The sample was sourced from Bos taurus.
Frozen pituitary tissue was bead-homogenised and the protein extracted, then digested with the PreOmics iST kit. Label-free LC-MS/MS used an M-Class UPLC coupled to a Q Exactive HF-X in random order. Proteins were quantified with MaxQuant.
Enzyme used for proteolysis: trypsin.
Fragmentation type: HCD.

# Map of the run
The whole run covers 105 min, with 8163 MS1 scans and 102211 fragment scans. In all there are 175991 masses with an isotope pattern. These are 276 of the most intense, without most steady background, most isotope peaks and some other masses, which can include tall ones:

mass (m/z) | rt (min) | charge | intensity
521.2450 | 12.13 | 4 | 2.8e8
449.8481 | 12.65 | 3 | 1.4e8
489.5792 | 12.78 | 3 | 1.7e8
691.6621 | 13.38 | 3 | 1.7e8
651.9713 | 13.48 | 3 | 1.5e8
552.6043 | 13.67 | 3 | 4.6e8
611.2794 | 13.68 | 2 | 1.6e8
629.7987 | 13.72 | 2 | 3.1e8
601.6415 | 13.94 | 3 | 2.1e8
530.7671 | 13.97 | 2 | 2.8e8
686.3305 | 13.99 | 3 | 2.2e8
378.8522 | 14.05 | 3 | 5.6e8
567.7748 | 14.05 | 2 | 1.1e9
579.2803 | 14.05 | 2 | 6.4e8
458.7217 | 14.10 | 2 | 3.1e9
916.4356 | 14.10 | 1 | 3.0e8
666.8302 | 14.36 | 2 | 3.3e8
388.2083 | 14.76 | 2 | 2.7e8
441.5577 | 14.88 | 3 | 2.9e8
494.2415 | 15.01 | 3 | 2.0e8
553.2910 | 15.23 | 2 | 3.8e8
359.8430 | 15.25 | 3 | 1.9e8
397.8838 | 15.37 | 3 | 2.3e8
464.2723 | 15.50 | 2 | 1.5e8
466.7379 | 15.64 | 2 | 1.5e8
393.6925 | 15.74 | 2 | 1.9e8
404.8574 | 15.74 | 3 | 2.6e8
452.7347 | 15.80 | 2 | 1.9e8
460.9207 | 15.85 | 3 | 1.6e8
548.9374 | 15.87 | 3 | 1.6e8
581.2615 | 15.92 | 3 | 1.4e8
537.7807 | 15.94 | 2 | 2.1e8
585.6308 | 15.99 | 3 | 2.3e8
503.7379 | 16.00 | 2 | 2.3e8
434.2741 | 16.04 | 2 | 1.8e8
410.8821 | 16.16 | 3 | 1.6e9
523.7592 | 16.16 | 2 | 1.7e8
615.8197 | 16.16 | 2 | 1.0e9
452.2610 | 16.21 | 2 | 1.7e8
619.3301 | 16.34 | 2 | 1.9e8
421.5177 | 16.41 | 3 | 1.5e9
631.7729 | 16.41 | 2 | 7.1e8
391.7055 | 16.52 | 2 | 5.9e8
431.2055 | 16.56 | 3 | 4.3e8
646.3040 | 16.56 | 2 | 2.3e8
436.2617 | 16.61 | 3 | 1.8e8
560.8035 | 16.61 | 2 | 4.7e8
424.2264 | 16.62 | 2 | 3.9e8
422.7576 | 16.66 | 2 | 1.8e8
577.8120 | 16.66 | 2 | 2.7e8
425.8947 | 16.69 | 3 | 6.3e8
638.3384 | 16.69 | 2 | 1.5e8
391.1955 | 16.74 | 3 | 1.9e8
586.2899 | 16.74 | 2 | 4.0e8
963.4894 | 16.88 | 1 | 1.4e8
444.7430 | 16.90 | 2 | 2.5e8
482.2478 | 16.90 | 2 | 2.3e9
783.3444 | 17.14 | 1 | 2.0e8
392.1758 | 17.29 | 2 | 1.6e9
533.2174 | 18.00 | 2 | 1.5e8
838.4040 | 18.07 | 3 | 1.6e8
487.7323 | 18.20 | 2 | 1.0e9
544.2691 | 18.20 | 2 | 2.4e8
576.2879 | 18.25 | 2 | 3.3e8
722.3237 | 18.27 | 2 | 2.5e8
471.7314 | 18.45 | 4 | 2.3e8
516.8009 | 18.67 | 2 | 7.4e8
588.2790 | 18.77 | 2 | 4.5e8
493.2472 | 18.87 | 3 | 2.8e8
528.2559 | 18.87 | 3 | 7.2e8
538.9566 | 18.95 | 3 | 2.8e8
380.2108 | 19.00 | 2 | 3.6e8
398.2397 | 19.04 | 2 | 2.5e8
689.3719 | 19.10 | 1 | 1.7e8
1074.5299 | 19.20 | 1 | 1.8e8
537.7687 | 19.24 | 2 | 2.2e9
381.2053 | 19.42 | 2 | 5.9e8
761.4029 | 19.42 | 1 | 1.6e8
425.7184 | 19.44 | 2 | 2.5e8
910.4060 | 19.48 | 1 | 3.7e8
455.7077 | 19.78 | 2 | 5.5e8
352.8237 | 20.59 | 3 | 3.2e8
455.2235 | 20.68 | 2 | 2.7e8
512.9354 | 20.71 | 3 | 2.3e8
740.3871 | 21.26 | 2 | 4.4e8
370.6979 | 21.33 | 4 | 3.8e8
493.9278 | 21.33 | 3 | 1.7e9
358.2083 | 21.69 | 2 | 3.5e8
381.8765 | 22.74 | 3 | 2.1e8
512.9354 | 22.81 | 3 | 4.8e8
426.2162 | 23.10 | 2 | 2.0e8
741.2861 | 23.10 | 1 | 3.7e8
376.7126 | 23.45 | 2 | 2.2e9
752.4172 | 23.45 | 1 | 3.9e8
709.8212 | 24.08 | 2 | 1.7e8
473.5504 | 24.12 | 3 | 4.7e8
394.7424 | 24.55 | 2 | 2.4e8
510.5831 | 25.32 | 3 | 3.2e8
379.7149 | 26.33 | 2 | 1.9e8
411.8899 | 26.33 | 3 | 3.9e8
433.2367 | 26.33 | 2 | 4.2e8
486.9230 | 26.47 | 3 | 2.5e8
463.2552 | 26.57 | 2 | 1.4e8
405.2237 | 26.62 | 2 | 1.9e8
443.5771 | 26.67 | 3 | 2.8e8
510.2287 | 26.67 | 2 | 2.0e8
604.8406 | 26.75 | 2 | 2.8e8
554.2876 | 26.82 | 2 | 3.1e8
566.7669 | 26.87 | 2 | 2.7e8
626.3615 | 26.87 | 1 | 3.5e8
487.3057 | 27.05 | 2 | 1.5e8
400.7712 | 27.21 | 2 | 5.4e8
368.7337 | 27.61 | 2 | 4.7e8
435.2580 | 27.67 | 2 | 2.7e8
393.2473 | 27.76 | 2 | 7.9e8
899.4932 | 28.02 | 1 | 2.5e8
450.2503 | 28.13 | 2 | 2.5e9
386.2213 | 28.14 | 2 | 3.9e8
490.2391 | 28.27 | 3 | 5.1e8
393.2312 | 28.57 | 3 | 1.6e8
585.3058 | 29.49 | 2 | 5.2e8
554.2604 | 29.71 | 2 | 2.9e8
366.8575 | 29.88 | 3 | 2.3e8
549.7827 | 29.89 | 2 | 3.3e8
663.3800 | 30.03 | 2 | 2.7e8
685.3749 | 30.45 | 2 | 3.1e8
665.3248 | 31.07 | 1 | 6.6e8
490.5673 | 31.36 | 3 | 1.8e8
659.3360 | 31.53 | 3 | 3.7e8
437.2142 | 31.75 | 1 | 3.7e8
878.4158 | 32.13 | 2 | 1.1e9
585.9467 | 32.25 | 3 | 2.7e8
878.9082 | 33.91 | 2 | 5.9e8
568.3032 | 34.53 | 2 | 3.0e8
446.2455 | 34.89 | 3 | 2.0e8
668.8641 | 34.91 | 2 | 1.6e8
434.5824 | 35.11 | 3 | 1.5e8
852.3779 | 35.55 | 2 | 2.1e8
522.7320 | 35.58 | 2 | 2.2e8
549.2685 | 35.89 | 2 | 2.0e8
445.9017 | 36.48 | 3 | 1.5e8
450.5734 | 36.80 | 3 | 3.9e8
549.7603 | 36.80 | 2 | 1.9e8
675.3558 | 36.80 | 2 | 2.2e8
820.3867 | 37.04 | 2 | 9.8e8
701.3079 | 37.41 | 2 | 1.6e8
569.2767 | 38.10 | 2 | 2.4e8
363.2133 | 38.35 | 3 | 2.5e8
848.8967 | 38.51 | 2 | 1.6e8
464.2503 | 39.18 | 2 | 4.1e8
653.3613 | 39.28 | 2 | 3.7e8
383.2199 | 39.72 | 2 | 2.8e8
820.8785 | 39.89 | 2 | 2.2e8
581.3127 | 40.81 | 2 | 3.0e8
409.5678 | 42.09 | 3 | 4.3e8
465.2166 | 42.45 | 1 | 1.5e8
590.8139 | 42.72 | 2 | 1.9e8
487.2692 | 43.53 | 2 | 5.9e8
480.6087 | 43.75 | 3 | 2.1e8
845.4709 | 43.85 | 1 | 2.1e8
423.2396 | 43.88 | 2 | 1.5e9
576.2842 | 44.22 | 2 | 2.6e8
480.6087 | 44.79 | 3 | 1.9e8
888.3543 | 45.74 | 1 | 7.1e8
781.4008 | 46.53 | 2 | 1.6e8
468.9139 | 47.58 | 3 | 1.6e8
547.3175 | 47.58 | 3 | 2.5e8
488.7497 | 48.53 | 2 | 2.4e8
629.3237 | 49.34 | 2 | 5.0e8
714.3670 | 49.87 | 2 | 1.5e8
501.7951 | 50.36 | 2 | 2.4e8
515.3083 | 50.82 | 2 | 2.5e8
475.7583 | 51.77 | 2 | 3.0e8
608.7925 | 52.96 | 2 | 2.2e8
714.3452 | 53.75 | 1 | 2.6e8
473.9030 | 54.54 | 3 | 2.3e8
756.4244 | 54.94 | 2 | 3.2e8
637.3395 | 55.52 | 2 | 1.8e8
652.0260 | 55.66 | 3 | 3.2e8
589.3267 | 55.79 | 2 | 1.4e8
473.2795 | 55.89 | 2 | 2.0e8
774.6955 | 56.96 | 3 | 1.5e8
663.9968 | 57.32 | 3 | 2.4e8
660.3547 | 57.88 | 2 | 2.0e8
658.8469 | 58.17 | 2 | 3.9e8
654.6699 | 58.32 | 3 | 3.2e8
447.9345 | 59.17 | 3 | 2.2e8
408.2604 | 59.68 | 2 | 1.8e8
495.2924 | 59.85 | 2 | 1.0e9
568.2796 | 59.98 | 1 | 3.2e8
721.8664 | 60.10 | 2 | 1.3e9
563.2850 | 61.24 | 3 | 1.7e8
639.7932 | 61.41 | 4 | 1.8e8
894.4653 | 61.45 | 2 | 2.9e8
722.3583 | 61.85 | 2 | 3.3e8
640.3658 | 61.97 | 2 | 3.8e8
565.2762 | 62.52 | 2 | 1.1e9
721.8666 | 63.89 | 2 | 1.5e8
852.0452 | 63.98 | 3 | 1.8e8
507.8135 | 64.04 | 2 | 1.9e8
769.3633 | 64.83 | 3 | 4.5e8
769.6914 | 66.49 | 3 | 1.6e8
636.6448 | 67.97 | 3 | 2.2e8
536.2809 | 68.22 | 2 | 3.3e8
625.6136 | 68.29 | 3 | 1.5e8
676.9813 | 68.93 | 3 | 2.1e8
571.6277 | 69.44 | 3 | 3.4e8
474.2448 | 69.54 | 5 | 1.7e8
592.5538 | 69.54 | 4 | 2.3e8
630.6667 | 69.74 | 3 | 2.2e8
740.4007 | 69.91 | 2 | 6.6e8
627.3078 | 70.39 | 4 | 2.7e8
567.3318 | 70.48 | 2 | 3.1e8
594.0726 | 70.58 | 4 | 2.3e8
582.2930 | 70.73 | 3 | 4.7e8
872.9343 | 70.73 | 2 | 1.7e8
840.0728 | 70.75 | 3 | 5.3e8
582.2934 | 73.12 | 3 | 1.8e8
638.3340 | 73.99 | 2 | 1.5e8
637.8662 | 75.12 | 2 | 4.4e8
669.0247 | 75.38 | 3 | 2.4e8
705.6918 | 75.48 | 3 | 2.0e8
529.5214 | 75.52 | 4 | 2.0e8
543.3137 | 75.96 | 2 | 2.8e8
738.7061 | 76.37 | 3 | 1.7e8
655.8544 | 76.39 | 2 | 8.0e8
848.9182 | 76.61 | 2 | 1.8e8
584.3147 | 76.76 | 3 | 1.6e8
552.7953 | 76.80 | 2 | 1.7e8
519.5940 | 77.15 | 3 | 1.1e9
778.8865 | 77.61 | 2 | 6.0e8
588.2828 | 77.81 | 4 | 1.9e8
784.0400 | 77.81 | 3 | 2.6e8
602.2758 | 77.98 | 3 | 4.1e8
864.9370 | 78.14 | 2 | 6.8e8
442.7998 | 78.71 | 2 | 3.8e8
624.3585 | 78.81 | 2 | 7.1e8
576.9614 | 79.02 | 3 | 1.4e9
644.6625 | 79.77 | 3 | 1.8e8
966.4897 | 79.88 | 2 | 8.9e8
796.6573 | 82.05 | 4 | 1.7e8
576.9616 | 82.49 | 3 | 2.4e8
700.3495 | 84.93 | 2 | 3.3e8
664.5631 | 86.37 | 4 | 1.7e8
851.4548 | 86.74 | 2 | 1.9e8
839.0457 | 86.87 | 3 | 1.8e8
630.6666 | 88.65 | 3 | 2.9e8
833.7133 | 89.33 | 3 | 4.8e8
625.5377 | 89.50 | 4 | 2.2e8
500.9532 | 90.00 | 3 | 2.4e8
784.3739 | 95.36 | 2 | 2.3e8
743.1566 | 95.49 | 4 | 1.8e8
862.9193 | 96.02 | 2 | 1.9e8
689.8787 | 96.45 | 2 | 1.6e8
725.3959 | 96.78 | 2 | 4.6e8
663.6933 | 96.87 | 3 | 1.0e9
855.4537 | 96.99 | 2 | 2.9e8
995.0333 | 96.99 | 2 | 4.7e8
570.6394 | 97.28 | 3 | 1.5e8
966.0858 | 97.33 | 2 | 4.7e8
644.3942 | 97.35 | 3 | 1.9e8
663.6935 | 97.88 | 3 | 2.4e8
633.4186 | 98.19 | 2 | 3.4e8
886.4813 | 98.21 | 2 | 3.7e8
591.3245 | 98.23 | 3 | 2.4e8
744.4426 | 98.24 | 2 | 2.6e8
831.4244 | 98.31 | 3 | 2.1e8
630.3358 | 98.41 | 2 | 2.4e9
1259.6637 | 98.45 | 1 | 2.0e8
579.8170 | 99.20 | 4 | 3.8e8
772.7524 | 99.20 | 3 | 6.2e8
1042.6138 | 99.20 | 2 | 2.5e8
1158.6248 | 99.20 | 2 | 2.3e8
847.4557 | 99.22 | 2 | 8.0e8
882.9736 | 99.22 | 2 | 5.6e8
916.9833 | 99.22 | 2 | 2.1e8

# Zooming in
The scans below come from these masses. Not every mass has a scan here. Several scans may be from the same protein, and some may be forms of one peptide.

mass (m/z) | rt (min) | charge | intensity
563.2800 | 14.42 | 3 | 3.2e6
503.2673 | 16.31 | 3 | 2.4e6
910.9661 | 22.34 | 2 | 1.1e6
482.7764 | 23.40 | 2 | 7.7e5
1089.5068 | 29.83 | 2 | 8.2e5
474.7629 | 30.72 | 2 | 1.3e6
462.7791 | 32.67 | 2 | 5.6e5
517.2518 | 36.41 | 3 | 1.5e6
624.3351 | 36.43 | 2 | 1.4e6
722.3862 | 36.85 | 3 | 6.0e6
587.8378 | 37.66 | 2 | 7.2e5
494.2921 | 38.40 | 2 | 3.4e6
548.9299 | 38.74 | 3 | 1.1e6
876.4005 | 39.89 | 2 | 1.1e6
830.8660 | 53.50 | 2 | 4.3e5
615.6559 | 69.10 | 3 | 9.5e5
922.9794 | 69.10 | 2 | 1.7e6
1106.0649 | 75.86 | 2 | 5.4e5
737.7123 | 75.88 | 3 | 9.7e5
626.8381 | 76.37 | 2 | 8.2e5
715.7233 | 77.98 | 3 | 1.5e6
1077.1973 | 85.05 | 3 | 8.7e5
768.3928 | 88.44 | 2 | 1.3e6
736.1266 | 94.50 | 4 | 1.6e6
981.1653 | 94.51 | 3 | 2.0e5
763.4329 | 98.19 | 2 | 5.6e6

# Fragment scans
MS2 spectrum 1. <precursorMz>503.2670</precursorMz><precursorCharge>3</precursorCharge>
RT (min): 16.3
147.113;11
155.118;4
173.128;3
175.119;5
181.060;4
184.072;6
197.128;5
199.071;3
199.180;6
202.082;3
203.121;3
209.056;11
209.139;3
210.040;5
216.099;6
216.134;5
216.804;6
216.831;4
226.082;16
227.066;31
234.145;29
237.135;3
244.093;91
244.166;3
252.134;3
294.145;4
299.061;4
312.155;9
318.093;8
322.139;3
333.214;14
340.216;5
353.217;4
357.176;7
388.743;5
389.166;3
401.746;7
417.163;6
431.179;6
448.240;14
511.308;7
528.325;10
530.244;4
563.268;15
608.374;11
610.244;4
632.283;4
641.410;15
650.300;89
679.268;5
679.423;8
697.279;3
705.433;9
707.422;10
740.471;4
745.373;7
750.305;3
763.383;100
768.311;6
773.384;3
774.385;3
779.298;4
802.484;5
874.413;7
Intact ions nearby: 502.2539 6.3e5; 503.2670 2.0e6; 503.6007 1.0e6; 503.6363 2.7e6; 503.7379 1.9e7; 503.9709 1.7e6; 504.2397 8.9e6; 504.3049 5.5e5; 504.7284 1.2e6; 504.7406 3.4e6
Interpreted peaks:
147.113	y(1)
244.166	y(2)
528.325	y(4)
641.410	y(5)
740.471	y(6)
237.135	b(2)
610.244	b(5)
697.279	b(6)
768.311	b(7)
679.268	b(6)-H2O
750.305	b(7)-H2O
209.139	a(2)
Assignment: HVEDESAVLQRPK (strong)
Probable second peptide in the scan: DQLSDDVSK (2+, m/z 503.74): y(2) 234.145, b(2) 244.093, y(3) 333.214, b(3) 357.176, y(4) 448.240, y(5) 563.268, y(6) 650.300, y(7) 763.383

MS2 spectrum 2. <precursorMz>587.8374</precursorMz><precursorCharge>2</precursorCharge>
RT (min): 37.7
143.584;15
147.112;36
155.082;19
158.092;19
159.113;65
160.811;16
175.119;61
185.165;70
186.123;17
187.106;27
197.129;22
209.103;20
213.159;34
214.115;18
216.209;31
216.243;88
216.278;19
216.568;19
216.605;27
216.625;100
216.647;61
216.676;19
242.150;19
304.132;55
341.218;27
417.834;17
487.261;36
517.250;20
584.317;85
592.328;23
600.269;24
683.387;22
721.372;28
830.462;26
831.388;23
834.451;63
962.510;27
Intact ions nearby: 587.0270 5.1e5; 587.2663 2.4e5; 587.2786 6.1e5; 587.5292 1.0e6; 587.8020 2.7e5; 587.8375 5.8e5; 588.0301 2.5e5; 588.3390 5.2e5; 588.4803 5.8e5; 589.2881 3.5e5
Interpreted peaks:
147.112	y(1)
592.328	y(6)
721.372	y(7)
834.451	y(8)
962.510	y(9)
213.159	b(2)
341.218	b(3)
185.165	a(2)
Assignment: VLQLESTVSAK (very strong)

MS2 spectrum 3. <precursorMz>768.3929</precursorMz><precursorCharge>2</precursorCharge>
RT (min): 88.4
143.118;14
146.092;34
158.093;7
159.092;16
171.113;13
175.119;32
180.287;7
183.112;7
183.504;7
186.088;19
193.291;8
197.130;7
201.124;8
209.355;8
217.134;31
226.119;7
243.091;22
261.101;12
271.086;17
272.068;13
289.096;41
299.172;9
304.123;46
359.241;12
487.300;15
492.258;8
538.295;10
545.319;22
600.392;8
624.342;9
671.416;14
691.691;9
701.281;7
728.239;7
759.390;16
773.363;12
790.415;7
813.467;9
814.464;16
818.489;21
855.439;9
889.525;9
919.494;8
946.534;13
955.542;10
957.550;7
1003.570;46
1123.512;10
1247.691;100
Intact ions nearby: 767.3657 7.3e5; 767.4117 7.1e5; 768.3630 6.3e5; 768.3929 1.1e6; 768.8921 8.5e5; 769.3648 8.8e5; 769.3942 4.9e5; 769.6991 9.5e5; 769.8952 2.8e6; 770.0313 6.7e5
Interpreted peaks:
175.119	y(1)
487.300	y(5)
671.416	y(7)
818.489	y(8)
889.525	y(9)
1003.570	y(11)
1247.691	y(13)
624.342	y(13)(2+)
289.096	b(2)
158.093	y(1)-NH3
271.086	b(2)-H2O
272.068	b(2)-NH3
261.101	a(2)
759.390	precursor-H2O(2+)
143.118	int. GL-CO
171.113	int. GL
186.088	int. GGA
Assignment: QC(+57.02)PFGGAFALAAGLR (very strong)

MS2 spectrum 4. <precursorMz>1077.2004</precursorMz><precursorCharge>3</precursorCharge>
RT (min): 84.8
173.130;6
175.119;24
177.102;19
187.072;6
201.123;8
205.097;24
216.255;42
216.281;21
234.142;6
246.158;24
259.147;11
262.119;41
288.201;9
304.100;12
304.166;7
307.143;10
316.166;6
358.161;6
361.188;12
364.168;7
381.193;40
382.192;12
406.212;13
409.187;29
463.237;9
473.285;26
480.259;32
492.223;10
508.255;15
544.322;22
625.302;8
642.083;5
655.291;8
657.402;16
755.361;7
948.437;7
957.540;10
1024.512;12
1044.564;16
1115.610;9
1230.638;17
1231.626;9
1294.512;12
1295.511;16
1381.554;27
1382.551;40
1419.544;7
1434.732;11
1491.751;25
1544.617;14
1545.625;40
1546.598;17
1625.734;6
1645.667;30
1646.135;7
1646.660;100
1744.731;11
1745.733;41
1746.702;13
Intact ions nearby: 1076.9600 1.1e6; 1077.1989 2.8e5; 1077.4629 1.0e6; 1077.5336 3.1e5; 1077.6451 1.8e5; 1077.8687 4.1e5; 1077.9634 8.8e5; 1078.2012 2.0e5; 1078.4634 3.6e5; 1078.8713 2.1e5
Interpreted peaks:
175.119	y(1)
288.201	y(2)
473.285	y(4)
544.322	y(5)
657.402	y(6)
957.540	y(9)
1044.564	y(10)
1115.610	y(11)
1230.638	y(12)
1434.732	y(14)
1491.751	y(15)
625.302	b(6)
1024.512	b(11)
1625.734	b(16)
262.119	int. GGF
Assignment: RAQGPDGGLTASTYSYLGGFDASSNVLAGQLR (strong)

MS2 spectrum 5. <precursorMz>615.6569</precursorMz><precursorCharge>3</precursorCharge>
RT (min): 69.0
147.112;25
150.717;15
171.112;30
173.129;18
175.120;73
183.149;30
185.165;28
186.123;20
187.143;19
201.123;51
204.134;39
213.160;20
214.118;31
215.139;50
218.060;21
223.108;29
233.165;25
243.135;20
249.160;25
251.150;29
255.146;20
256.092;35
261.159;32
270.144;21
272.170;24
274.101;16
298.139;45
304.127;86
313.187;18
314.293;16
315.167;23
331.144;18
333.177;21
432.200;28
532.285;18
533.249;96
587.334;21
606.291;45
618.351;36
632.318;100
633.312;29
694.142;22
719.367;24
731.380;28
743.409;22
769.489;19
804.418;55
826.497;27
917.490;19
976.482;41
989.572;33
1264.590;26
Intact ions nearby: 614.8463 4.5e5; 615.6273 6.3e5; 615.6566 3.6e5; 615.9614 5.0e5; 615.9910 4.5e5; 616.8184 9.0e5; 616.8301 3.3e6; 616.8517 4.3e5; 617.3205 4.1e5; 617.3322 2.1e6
Interpreted peaks:
175.120	y(1)
272.170	y(2)
432.200	y(3)
533.249	y(4)
632.318	y(5)
731.380	y(6)
976.482	y(9)
274.101	b(3)
255.146	y(2)-NH3
256.092	b(3)-H2O
313.187	int. VNV
Assignment: GSEVNVIGIGTSVVTC(+57.02)PR (strong)
Probable second peptide in the scan: C(+57.02)GILHPGEDFLC(+57.02)LEGK (3+, m/z 615.63): y(1) 147.112, y(2) 204.134, b(2) 218.060, b(3) 331.144, y(3) 333.177, y(5) 606.291, y(6) 719.367, y(11) 1264.590

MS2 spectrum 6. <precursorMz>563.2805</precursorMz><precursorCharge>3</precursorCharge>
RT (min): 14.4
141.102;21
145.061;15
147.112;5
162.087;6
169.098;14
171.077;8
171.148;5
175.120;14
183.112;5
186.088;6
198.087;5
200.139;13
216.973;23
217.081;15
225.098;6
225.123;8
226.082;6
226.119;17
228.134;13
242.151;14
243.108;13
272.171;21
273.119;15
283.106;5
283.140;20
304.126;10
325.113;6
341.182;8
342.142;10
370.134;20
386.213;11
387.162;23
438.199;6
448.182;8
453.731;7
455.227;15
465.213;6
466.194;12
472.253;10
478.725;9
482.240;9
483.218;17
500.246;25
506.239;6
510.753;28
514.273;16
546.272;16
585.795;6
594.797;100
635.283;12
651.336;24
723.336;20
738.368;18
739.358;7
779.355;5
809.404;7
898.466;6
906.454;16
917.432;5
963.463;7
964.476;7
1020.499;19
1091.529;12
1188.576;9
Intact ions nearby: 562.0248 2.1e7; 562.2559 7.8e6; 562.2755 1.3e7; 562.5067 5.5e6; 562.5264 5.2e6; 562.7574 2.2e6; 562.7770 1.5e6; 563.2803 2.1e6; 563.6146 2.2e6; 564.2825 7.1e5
Interpreted peaks:
175.120	y(1)
272.171	y(2)
386.213	y(3)
514.273	y(4)
651.336	y(5)
738.368	y(6)
809.404	y(7)
906.454	y(8)
453.731	y(8)(2+)
963.463	y(9)
482.240	y(9)(2+)
1020.499	y(10)
510.753	y(10)(2+)
1091.529	y(11)
546.272	y(11)(2+)
1188.576	y(12)
594.797	y(12)(2+)
145.061	b(2)
273.119	b(3)
387.162	b(4)
500.246	b(5)
585.795	y(12)-H2O(2+)
370.134	b(4)-NH3
483.218	b(5)-NH3
472.253	a(5)
141.102	int. PA-CO
169.098	int. PA
186.088	int. GQ
200.139	int. NL-CO
225.098	int. SH
226.119	int. PAG
228.134	int. NL
243.108	int. QN
283.140	int. PAGG
Assignment: SGQNLPAGGPASHQNPR (very strong)

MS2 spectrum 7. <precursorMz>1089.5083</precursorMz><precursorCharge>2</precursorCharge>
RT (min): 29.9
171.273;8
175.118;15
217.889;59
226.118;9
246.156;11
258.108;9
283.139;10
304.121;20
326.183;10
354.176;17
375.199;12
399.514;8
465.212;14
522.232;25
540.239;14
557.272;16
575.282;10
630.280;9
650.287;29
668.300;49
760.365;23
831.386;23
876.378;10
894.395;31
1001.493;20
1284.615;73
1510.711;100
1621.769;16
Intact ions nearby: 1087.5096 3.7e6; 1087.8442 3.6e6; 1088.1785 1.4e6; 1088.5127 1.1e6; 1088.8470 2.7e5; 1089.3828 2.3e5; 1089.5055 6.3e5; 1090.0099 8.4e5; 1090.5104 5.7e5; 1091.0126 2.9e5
Interpreted peaks:
175.118	y(1)
246.156	y(2)
375.199	y(3)
575.282	y(5)
760.365	y(8)
831.386	y(9)
1001.493	y(11)
1284.615	y(14)
1510.711	y(16)
283.139	b(4)
354.176	b(5)
540.239	b(7)
668.300	b(8)
894.395	b(10)
557.272	y(5)-H2O
1621.769	y(17)-NH3
522.232	b(7)-H2O
650.287	b(8)-H2O
876.378	b(10)-H2O
326.183	a(5)
226.118	int. QP
258.108	int. EQ
Assignment: GPGAAGEQPEPGEAVAGGAAEEAR (very strong)

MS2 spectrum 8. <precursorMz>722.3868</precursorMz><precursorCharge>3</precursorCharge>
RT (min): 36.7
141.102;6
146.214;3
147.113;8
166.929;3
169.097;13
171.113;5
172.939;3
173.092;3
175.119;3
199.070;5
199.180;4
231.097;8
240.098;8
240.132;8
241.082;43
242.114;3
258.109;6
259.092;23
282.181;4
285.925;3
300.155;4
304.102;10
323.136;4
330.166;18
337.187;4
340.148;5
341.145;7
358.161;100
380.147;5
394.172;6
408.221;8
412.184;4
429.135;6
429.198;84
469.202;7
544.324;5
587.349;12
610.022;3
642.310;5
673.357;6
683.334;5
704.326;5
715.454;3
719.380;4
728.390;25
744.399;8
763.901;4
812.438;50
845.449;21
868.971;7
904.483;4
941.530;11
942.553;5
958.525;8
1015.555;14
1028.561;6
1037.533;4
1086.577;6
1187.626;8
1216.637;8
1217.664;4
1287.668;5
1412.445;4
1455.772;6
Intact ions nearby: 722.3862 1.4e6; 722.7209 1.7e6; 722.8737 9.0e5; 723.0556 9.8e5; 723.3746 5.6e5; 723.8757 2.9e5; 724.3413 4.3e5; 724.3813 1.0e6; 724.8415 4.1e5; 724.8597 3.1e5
Interpreted peaks:
147.113	y(1)
587.349	y(6)
715.454	y(7)
941.530	y(9)
1028.561	y(10)
1216.637	y(12)
1287.668	y(13)
1455.772	y(15)
728.390	y(15)(2+)
763.901	y(16)(2+)
812.438	y(17)(2+)
868.971	y(18)(2+)
904.483	y(19)(2+)
259.092	b(2)
358.161	b(3)
429.198	b(4)
719.380	y(15)-H2O(2+)
241.082	b(2)-H2O
340.148	b(3)-H2O
231.097	a(2)
330.166	a(3)
141.102	int. PA-CO
169.097	int. PA
171.113	int. VA
240.132	int. APA
282.181	int. ALP
300.155	int. EVA
337.187	int. PAPA
408.221	int. PAPAA
Assignment: (+42.01)-SEVALPAPAASTSPEKPSAGKK (very strong)

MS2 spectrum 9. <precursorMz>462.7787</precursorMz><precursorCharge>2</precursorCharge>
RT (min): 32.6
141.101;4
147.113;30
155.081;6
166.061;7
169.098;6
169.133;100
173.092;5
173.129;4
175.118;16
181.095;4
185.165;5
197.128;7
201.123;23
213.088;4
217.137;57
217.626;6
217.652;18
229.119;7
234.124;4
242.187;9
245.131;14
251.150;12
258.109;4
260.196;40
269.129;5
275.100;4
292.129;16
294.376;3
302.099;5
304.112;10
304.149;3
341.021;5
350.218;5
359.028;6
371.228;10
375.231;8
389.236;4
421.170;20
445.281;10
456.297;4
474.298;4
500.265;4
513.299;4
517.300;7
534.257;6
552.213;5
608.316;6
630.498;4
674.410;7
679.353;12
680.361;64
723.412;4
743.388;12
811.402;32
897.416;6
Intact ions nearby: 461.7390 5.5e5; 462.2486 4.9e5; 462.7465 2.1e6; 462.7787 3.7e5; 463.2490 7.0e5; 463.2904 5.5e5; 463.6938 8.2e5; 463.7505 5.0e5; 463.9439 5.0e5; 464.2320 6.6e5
Interpreted peaks:
147.113	y(1)
260.196	y(2)
375.231	y(3)
474.298	y(4)
674.410	y(6)
251.150	b(2)
350.218	b(3)
242.187	y(2)-H2O
Assignment: IHVTVDLK (very strong)

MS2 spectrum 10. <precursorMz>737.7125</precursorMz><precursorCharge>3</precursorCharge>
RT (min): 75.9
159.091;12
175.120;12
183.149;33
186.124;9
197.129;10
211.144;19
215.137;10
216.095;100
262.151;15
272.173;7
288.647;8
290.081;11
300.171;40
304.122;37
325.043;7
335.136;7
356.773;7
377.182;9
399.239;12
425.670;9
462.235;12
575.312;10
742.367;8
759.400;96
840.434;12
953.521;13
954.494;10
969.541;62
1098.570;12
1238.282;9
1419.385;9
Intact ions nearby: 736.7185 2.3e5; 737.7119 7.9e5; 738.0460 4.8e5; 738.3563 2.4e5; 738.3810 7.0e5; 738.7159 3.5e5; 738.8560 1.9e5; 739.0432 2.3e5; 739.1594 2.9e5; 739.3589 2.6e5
Interpreted peaks:
175.120	y(1)
262.151	y(2)
462.235	y(4)
575.312	y(5)
759.400	y(7)
969.541	y(9)
1098.570	y(10)
300.171	b(2)
399.239	b(3)
840.434	b(7)
953.521	b(8)
742.367	y(7)-NH3
272.173	a(2)
183.149	int. PL-CO
211.144	int. PL
290.081	int. C(+57.02)E
159.091	W immonium
Assignment: LWVQQGQLC(+57.02)EPLPSLAESR (very strong)

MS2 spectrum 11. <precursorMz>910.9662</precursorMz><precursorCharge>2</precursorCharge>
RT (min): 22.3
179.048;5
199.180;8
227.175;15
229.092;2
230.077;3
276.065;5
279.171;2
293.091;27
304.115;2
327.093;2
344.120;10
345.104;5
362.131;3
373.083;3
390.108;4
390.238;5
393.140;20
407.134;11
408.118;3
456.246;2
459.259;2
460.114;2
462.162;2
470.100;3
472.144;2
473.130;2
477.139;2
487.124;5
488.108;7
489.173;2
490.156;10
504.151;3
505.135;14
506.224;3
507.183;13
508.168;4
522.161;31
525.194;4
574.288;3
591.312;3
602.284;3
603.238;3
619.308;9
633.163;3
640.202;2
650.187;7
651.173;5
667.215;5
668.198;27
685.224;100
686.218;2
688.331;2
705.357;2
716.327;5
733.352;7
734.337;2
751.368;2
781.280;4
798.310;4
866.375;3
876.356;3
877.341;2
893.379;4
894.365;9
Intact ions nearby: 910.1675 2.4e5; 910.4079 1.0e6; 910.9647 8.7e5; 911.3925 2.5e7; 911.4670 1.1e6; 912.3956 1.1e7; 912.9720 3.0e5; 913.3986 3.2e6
Interpreted peaks: nothing assigned
Assignment: no peptide assigned

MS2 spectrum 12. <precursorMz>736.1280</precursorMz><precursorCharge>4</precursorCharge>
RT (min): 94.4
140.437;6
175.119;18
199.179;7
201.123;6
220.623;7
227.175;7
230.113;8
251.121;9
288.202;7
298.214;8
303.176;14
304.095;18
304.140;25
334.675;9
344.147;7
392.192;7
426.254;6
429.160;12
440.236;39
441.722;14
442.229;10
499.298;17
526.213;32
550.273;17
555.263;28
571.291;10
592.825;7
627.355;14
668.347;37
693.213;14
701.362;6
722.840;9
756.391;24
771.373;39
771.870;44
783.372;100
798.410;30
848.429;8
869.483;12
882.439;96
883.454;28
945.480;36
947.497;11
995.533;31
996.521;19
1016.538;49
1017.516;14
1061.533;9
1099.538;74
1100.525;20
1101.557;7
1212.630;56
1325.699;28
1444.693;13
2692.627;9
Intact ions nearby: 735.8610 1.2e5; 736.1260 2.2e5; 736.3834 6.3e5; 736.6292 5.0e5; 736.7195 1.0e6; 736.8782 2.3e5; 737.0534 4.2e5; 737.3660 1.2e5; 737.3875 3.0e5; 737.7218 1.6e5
Interpreted peaks:
175.119	y(1)
288.202	y(2)
701.362	y(5)
848.429	y(6)
1016.538	y(8)
1444.693	y(12)
722.840	y(12)(2+)
771.373	y(13)(2+)
571.291	b(5)
798.410	b(7)
945.480	b(8)
771.870	y(13)(2+) M+1
Assignment: LRDADVQFLASALPPDTDPAFFEHLR (strong)
Probable second peptide in the scan: TRLQQELDDLLVDLDHQR (3+, m/z 736.39): y(2) 303.176, y(3) 440.236, b(4) 499.298, y(4) 555.263, b(5) 627.355, y(5) 668.347, y(6) 783.372, b(7) 869.483, y(7) 882.439, y(8) 995.533, b(9) 1099.538, b(10) 1212.630, b(11) 1325.699

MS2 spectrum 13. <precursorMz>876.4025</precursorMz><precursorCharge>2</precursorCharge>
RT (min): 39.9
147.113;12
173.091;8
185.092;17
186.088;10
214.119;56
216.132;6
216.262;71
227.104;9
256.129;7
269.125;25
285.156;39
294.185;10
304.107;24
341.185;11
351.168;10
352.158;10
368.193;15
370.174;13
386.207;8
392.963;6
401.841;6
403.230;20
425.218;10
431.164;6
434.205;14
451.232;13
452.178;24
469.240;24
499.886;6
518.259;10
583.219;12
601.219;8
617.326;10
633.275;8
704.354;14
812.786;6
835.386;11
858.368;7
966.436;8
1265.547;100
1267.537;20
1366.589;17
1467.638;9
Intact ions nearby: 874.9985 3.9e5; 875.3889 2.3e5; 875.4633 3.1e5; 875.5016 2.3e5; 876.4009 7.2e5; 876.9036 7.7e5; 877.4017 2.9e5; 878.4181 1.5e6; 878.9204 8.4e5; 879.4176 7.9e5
Interpreted peaks:
147.113	y(1)
403.230	y(4)
518.259	y(5)
617.326	y(6)
704.354	y(7)
835.386	y(8)
966.436	y(9)
1265.547	y(12)
633.275	y(12)(2+)
1366.589	y(13)
1467.638	y(14)
214.119	b(2)
285.156	b(3)
386.207	b(4)
368.193	b(4)-H2O
469.240	b(5)-H2O
173.091	int. AT
185.092	int. PS
186.088	int. NA
Assignment: VNATTPSDMMSVN(+0.98)GQAK (very strong)

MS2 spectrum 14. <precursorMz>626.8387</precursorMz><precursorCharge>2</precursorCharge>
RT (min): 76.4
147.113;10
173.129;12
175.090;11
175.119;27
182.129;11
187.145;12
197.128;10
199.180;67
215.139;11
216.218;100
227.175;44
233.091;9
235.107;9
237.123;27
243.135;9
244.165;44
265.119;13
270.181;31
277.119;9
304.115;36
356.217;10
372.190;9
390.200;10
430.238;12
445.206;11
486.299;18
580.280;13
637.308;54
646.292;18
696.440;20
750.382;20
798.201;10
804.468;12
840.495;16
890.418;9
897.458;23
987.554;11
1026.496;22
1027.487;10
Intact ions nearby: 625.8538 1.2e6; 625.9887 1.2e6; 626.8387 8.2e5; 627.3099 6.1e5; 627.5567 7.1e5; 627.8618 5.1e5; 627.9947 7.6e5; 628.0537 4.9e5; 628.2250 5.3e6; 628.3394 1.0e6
Interpreted peaks:
175.119	y(1)
580.280	y(5)
637.308	y(6)
750.382	y(7)
897.458	y(8)
1026.496	y(9)
227.175	b(2)
356.217	b(3)
199.180	a(2)
372.190	int. LEF-H2O
390.200	int. LEF
Assignment: LLEFIGFSGNR (very strong)

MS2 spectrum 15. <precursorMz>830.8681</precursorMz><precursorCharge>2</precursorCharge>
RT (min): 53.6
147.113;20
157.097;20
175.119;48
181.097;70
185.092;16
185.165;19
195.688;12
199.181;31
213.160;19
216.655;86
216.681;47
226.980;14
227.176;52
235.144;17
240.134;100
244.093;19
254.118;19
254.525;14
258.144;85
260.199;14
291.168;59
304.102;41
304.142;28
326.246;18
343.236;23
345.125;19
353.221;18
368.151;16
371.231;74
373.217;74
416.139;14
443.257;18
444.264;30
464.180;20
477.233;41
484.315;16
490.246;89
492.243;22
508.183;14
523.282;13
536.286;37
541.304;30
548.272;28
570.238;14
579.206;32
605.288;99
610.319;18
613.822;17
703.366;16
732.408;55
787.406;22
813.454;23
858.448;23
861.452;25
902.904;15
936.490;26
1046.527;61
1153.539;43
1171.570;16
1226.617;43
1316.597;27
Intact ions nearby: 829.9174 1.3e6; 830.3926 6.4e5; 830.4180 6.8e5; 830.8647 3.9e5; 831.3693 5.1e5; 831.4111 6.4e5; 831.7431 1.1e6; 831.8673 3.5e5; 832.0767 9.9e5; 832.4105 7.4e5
Interpreted peaks:
175.119	y(1)
373.217	y(3)
536.286	y(4)
732.408	y(6)
936.490	y(8)
1153.539	y(10)
1316.597	y(11)
185.092	b(2)
345.125	b(3)
508.183	b(4)
861.452	y(7)-H2O
157.097	a(2)
Assignment: SPC(+57.02)YGC(+57.02)GFPVYPTR (very strong)

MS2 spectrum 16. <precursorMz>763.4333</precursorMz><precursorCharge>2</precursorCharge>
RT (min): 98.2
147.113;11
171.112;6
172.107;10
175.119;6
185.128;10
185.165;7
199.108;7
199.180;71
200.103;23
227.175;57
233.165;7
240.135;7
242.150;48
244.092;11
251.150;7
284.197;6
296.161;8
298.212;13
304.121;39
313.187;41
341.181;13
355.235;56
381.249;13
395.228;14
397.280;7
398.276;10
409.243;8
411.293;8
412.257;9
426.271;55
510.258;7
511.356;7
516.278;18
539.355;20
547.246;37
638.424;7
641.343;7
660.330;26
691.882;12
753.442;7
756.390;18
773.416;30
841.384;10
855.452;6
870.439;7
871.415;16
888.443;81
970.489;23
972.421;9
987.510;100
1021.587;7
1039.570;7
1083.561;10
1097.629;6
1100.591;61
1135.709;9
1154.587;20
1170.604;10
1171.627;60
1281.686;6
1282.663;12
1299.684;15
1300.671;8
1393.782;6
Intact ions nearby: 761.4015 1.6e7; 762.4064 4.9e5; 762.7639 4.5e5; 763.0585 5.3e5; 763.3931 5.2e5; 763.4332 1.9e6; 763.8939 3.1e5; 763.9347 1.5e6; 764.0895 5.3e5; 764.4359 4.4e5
Interpreted peaks:
547.246	y(4)
660.330	y(5)
773.416	y(6)
888.443	y(7)
987.510	y(8)
1100.591	y(9)
1171.627	y(10)
1299.684	y(11)
227.175	b(2)
355.235	b(3)
426.271	b(4)
539.355	b(5)
638.424	b(6)
753.442	b(7)
1135.709	b(10)
1393.782	b(12)
244.092	y(2)-H2O
756.390	y(6)-NH3
870.439	y(7)-H2O
871.415	y(7)-NH3
970.489	y(8)-NH3
1083.561	y(9)-NH3
1154.587	y(10)-NH3
1281.686	y(11)-H2O
1282.663	y(11)-NH3
641.343	y(11)-H2O(2+)
409.243	b(4)-NH3
199.180	a(2)
398.276	a(4)
511.356	a(5)
172.107	int. QA-CO
185.128	int. AL
200.103	int. QA
242.150	int. LQ
284.197	int. ALV
313.187	int. LQA
412.257	int. QALV
Assignment: LLQALVDLLREEN (very strong)

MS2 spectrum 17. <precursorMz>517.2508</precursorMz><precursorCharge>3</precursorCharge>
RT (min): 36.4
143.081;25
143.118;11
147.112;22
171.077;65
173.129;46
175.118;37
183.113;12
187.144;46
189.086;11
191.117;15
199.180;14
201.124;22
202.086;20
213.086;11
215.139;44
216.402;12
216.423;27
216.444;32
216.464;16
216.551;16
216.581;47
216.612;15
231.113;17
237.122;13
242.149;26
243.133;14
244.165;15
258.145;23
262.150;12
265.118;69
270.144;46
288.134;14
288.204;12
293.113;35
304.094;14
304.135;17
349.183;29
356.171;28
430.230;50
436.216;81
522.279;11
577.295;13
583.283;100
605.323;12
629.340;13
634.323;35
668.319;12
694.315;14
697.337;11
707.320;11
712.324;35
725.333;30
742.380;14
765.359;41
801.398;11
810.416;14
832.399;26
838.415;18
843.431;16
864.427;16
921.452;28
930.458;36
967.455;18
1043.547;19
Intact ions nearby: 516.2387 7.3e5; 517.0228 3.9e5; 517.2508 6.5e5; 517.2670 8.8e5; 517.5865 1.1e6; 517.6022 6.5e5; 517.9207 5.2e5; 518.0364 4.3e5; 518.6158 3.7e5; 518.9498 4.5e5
Interpreted peaks:
175.118	y(1)
262.150	y(2)
349.183	y(3)
436.216	y(4)
583.283	y(5)
712.324	y(6)
356.171	b(3)
668.319	b(7)
725.333	b(8)
838.415	b(9)
967.455	b(10)
694.315	y(6)-H2O
864.427	y(8)-H2O
707.320	b(8)-H2O
191.117	a(2)
697.337	a(8)
258.145	int. SGL
Assignment: AFHPAGSGLEFSSSR (very strong)
Probable second peptide in the scan: YETLISTHESTIR (3+, m/z 517.27): y(2) 288.204, b(2) 293.113, y(5) 605.323, y(6) 742.380, y(7) 843.431, y(8) 930.458, y(9) 1043.547

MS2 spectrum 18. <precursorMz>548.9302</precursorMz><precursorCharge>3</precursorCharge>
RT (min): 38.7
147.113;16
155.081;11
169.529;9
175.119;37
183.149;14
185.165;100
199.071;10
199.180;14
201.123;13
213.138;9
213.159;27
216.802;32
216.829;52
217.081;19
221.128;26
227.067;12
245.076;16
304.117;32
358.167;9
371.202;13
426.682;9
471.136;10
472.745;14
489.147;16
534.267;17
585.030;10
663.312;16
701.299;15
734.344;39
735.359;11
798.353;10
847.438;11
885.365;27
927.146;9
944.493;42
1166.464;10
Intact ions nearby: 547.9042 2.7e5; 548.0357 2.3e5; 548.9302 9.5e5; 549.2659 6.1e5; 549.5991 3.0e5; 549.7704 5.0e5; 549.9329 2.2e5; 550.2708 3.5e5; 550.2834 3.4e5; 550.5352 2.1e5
Interpreted peaks:
147.113	y(1)
371.202	y(3)
534.267	y(4)
663.312	y(5)
734.344	y(6)
847.438	y(7)
944.493	y(8)
472.745	y(8)(2+)
213.159	b(2)
701.299	b(6)
798.353	b(7)
185.165	a(2)
217.081	int. ED-CO
227.067	int. ED-H2O
245.076	int. ED
489.147	int. EDED
Assignment: IVEDEDPLAEYHSK (very strong)

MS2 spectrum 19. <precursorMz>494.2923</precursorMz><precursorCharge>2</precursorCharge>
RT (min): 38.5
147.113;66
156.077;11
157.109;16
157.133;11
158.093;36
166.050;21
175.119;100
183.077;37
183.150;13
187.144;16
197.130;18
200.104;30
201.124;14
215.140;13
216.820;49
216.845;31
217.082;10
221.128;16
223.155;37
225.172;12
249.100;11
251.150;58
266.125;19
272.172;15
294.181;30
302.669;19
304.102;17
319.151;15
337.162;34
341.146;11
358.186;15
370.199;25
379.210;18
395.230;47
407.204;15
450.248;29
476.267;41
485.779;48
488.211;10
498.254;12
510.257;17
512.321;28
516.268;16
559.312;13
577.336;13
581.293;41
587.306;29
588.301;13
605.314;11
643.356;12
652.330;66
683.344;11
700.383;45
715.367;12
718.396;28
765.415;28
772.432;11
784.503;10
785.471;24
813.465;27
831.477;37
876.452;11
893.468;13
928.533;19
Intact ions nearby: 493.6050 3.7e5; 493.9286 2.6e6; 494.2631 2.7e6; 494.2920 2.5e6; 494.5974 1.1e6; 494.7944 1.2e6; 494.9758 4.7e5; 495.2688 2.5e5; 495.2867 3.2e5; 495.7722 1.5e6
Interpreted peaks:
175.119	y(1)
476.267	y(4)
605.314	y(5)
718.396	y(6)
831.477	y(7)
512.321	b(4)
643.356	b(5)
700.383	b(6)
813.465	b(7)
157.109	y(1)-H2O
158.093	y(1)-NH3
785.471	a(7)
485.779	precursor-NH3(2+)
Assignment: RLLEMGLR (very strong)
Probable second peptide in the scan: AQHLHQLAADTFK (3+, m/z 493.93): y(1) 147.113, b(2) 200.104, y(2) 294.181, b(3) 337.162, y(3) 395.230, b(4) 450.248, y(4) 510.257, y(5) 581.293, b(5) 587.306, y(6) 652.330, b(6) 715.367, y(7) 765.415

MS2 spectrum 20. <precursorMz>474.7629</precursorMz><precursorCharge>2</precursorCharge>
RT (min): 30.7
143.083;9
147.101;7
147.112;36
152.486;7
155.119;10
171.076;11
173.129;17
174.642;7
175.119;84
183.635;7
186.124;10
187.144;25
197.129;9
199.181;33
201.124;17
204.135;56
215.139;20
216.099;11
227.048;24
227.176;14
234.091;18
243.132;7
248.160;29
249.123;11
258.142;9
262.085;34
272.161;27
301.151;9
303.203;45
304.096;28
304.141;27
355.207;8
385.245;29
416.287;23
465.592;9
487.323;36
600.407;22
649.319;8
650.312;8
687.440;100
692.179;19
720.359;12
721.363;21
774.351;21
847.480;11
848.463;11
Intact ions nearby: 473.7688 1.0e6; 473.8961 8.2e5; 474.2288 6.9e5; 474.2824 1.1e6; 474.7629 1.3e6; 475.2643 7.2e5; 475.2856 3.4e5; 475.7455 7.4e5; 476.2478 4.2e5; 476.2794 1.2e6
Interpreted peaks:
147.112	y(1)
204.135	y(2)
303.203	y(3)
416.287	y(4)
487.323	y(5)
600.407	y(6)
687.440	y(7)
847.480	y(8)
262.085	b(2)
186.124	y(2)-H2O
234.091	a(2)
272.161	int. SIA
385.245	int. SIAL
Assignment: TC(+57.02)SIALVGK (very strong)

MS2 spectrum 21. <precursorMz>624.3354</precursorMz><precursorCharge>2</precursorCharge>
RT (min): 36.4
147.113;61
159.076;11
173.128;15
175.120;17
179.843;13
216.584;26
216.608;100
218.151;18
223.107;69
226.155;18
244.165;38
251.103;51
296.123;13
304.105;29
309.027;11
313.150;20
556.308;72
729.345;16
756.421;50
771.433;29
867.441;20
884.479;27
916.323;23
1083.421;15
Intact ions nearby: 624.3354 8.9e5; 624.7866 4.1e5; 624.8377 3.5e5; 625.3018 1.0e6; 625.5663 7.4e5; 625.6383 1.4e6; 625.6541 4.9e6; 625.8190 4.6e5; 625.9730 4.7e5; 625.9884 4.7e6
Interpreted peaks:
147.113	y(1)
244.165	y(2)
556.308	y(5)
756.421	y(7)
884.479	y(8)
251.103	b(2)
226.155	y(2)-H2O
867.441	y(8)-NH3
223.107	a(2)
313.150	int. PQS
Assignment: SYIQSLPQSPK (very strong)

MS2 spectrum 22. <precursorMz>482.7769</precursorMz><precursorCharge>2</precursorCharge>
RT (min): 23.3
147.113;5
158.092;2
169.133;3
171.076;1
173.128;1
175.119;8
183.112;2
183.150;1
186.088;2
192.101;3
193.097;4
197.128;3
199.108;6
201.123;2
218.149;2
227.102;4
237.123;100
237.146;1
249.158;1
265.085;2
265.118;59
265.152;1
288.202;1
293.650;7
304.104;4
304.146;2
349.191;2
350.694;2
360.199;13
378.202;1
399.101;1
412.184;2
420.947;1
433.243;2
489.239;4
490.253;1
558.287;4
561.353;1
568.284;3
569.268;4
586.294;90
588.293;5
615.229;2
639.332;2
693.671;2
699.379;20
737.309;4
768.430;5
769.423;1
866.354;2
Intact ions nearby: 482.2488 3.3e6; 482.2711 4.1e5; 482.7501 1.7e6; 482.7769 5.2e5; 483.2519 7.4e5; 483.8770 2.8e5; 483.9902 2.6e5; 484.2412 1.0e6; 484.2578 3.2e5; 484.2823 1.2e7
Interpreted peaks:
147.113	y(1)
558.287	y(5)
768.430	y(7)
433.243	y(8)(2+)
197.128	b(2)
169.133	a(2)
Assignment: VPPLPAENK (strong)

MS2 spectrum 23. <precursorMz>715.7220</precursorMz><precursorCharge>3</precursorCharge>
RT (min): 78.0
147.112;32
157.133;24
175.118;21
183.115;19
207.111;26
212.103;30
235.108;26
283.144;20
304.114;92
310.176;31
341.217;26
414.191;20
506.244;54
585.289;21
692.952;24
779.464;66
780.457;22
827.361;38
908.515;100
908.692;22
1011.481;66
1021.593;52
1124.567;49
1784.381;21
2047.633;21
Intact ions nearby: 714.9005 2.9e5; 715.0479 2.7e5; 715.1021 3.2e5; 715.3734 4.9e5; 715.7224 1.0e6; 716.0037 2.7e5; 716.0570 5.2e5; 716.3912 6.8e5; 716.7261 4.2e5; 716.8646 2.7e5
Interpreted peaks:
147.112	y(1)
310.176	y(2)
779.464	y(7)
908.515	y(8)
1021.593	y(9)
827.361	b(7)
1011.481	b(9)
506.244	b(9)(2+)
1124.567	b(10)
304.114	int. TDS
Assignment: THRTDSEIALLEGLTVVYK (strong)

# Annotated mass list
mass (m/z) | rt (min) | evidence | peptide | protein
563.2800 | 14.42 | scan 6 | SGQNLPAGGPASHQNPR | CEP41
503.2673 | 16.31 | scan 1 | HVEDESAVLQRPK | PRMT9
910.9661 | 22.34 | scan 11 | no label | -
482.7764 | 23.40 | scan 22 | VPPLPAENK | CEP41
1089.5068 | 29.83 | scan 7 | GPGAAGEQPEPGEAVAGGAAEEAR | ACBD3
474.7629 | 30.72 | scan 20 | TC(+57.02)SIALVGK | CTPS2
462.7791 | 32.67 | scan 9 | IHVTVDLK | GMDS
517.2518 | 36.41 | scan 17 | AFHPAGSGLEFSSSR | TRIP4
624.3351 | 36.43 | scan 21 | SYIQSLPQSPK | MAPK13
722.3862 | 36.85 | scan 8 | (+42.01)-SEVALPAPAASTSPEKPSAGKK | H1-1
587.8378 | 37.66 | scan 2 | VLQLESTVSAK | AKAP9
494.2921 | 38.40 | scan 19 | RLLEMGLR | NAPRT
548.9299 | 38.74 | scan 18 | IVEDEDPLAEYHSK | TRIP4
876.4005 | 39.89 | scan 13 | VNATTPSDMMSVN(+0.98)GQAK | ACBD3
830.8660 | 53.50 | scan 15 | SPC(+57.02)YGC(+57.02)GFPVYPTR | SHFL
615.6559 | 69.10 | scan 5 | GSEVNVIGIGTSVVTC(+57.02)PR | NAPRT
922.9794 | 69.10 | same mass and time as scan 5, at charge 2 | GSEVNVIGIGTSVVTC(+57.02)PR | NAPRT
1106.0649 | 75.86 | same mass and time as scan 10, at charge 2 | LWVQQGQLC(+57.02)EPLPSLAESR | NAPRT
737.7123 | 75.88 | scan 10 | LWVQQGQLC(+57.02)EPLPSLAESR | NAPRT
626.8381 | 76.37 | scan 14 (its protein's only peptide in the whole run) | LLEFIGFSGNR | TTC39B (rests on one peptide)
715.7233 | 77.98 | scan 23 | THRTDSEIALLEGLTVVYK | COPZ1
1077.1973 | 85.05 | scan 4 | RAQGPDGGLTASTYSYLGGFDASSNVLAGQLR | NAPRT
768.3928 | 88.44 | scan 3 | QC(+57.02)PFGGAFALAAGLR | NAPRT
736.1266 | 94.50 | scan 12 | LRDADVQFLASALPPDTDPAFFEHLR | NAPRT
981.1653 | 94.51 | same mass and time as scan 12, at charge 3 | LRDADVQFLASALPPDTDPAFFEHLR | NAPRT
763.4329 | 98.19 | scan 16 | LLQALVDLLREEN | PCSK1

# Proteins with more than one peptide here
- Scans 3, 4, 5, 10, 12 and 19: 6 peptides of Nicotinate phosphoribosyltransferase (NAPRT, A5PK51). These scans cover residues 47-61, 72-97, 164-203, 370-387 and 476-494 of its 538 residues.
- Scans 6 and 22: 2 peptides of Centrosomal protein of 41 kDa (CEP41, F1MUG2). These scans cover residues 291-299 and 344-360 of its 373 residues.
- Scans 7 and 13: 2 peptides of Golgi resident protein GCP60 (ACBD3, F1MRE5). These scans cover residues 50-73 and 323-339 of its 528 residues.
- Scans 17 and 18: 2 peptides of Activating signal cointegrator 1 (TRIP4, Q2KIC4). These scans cover residues 332-345 and 400-414 of its 579 residues.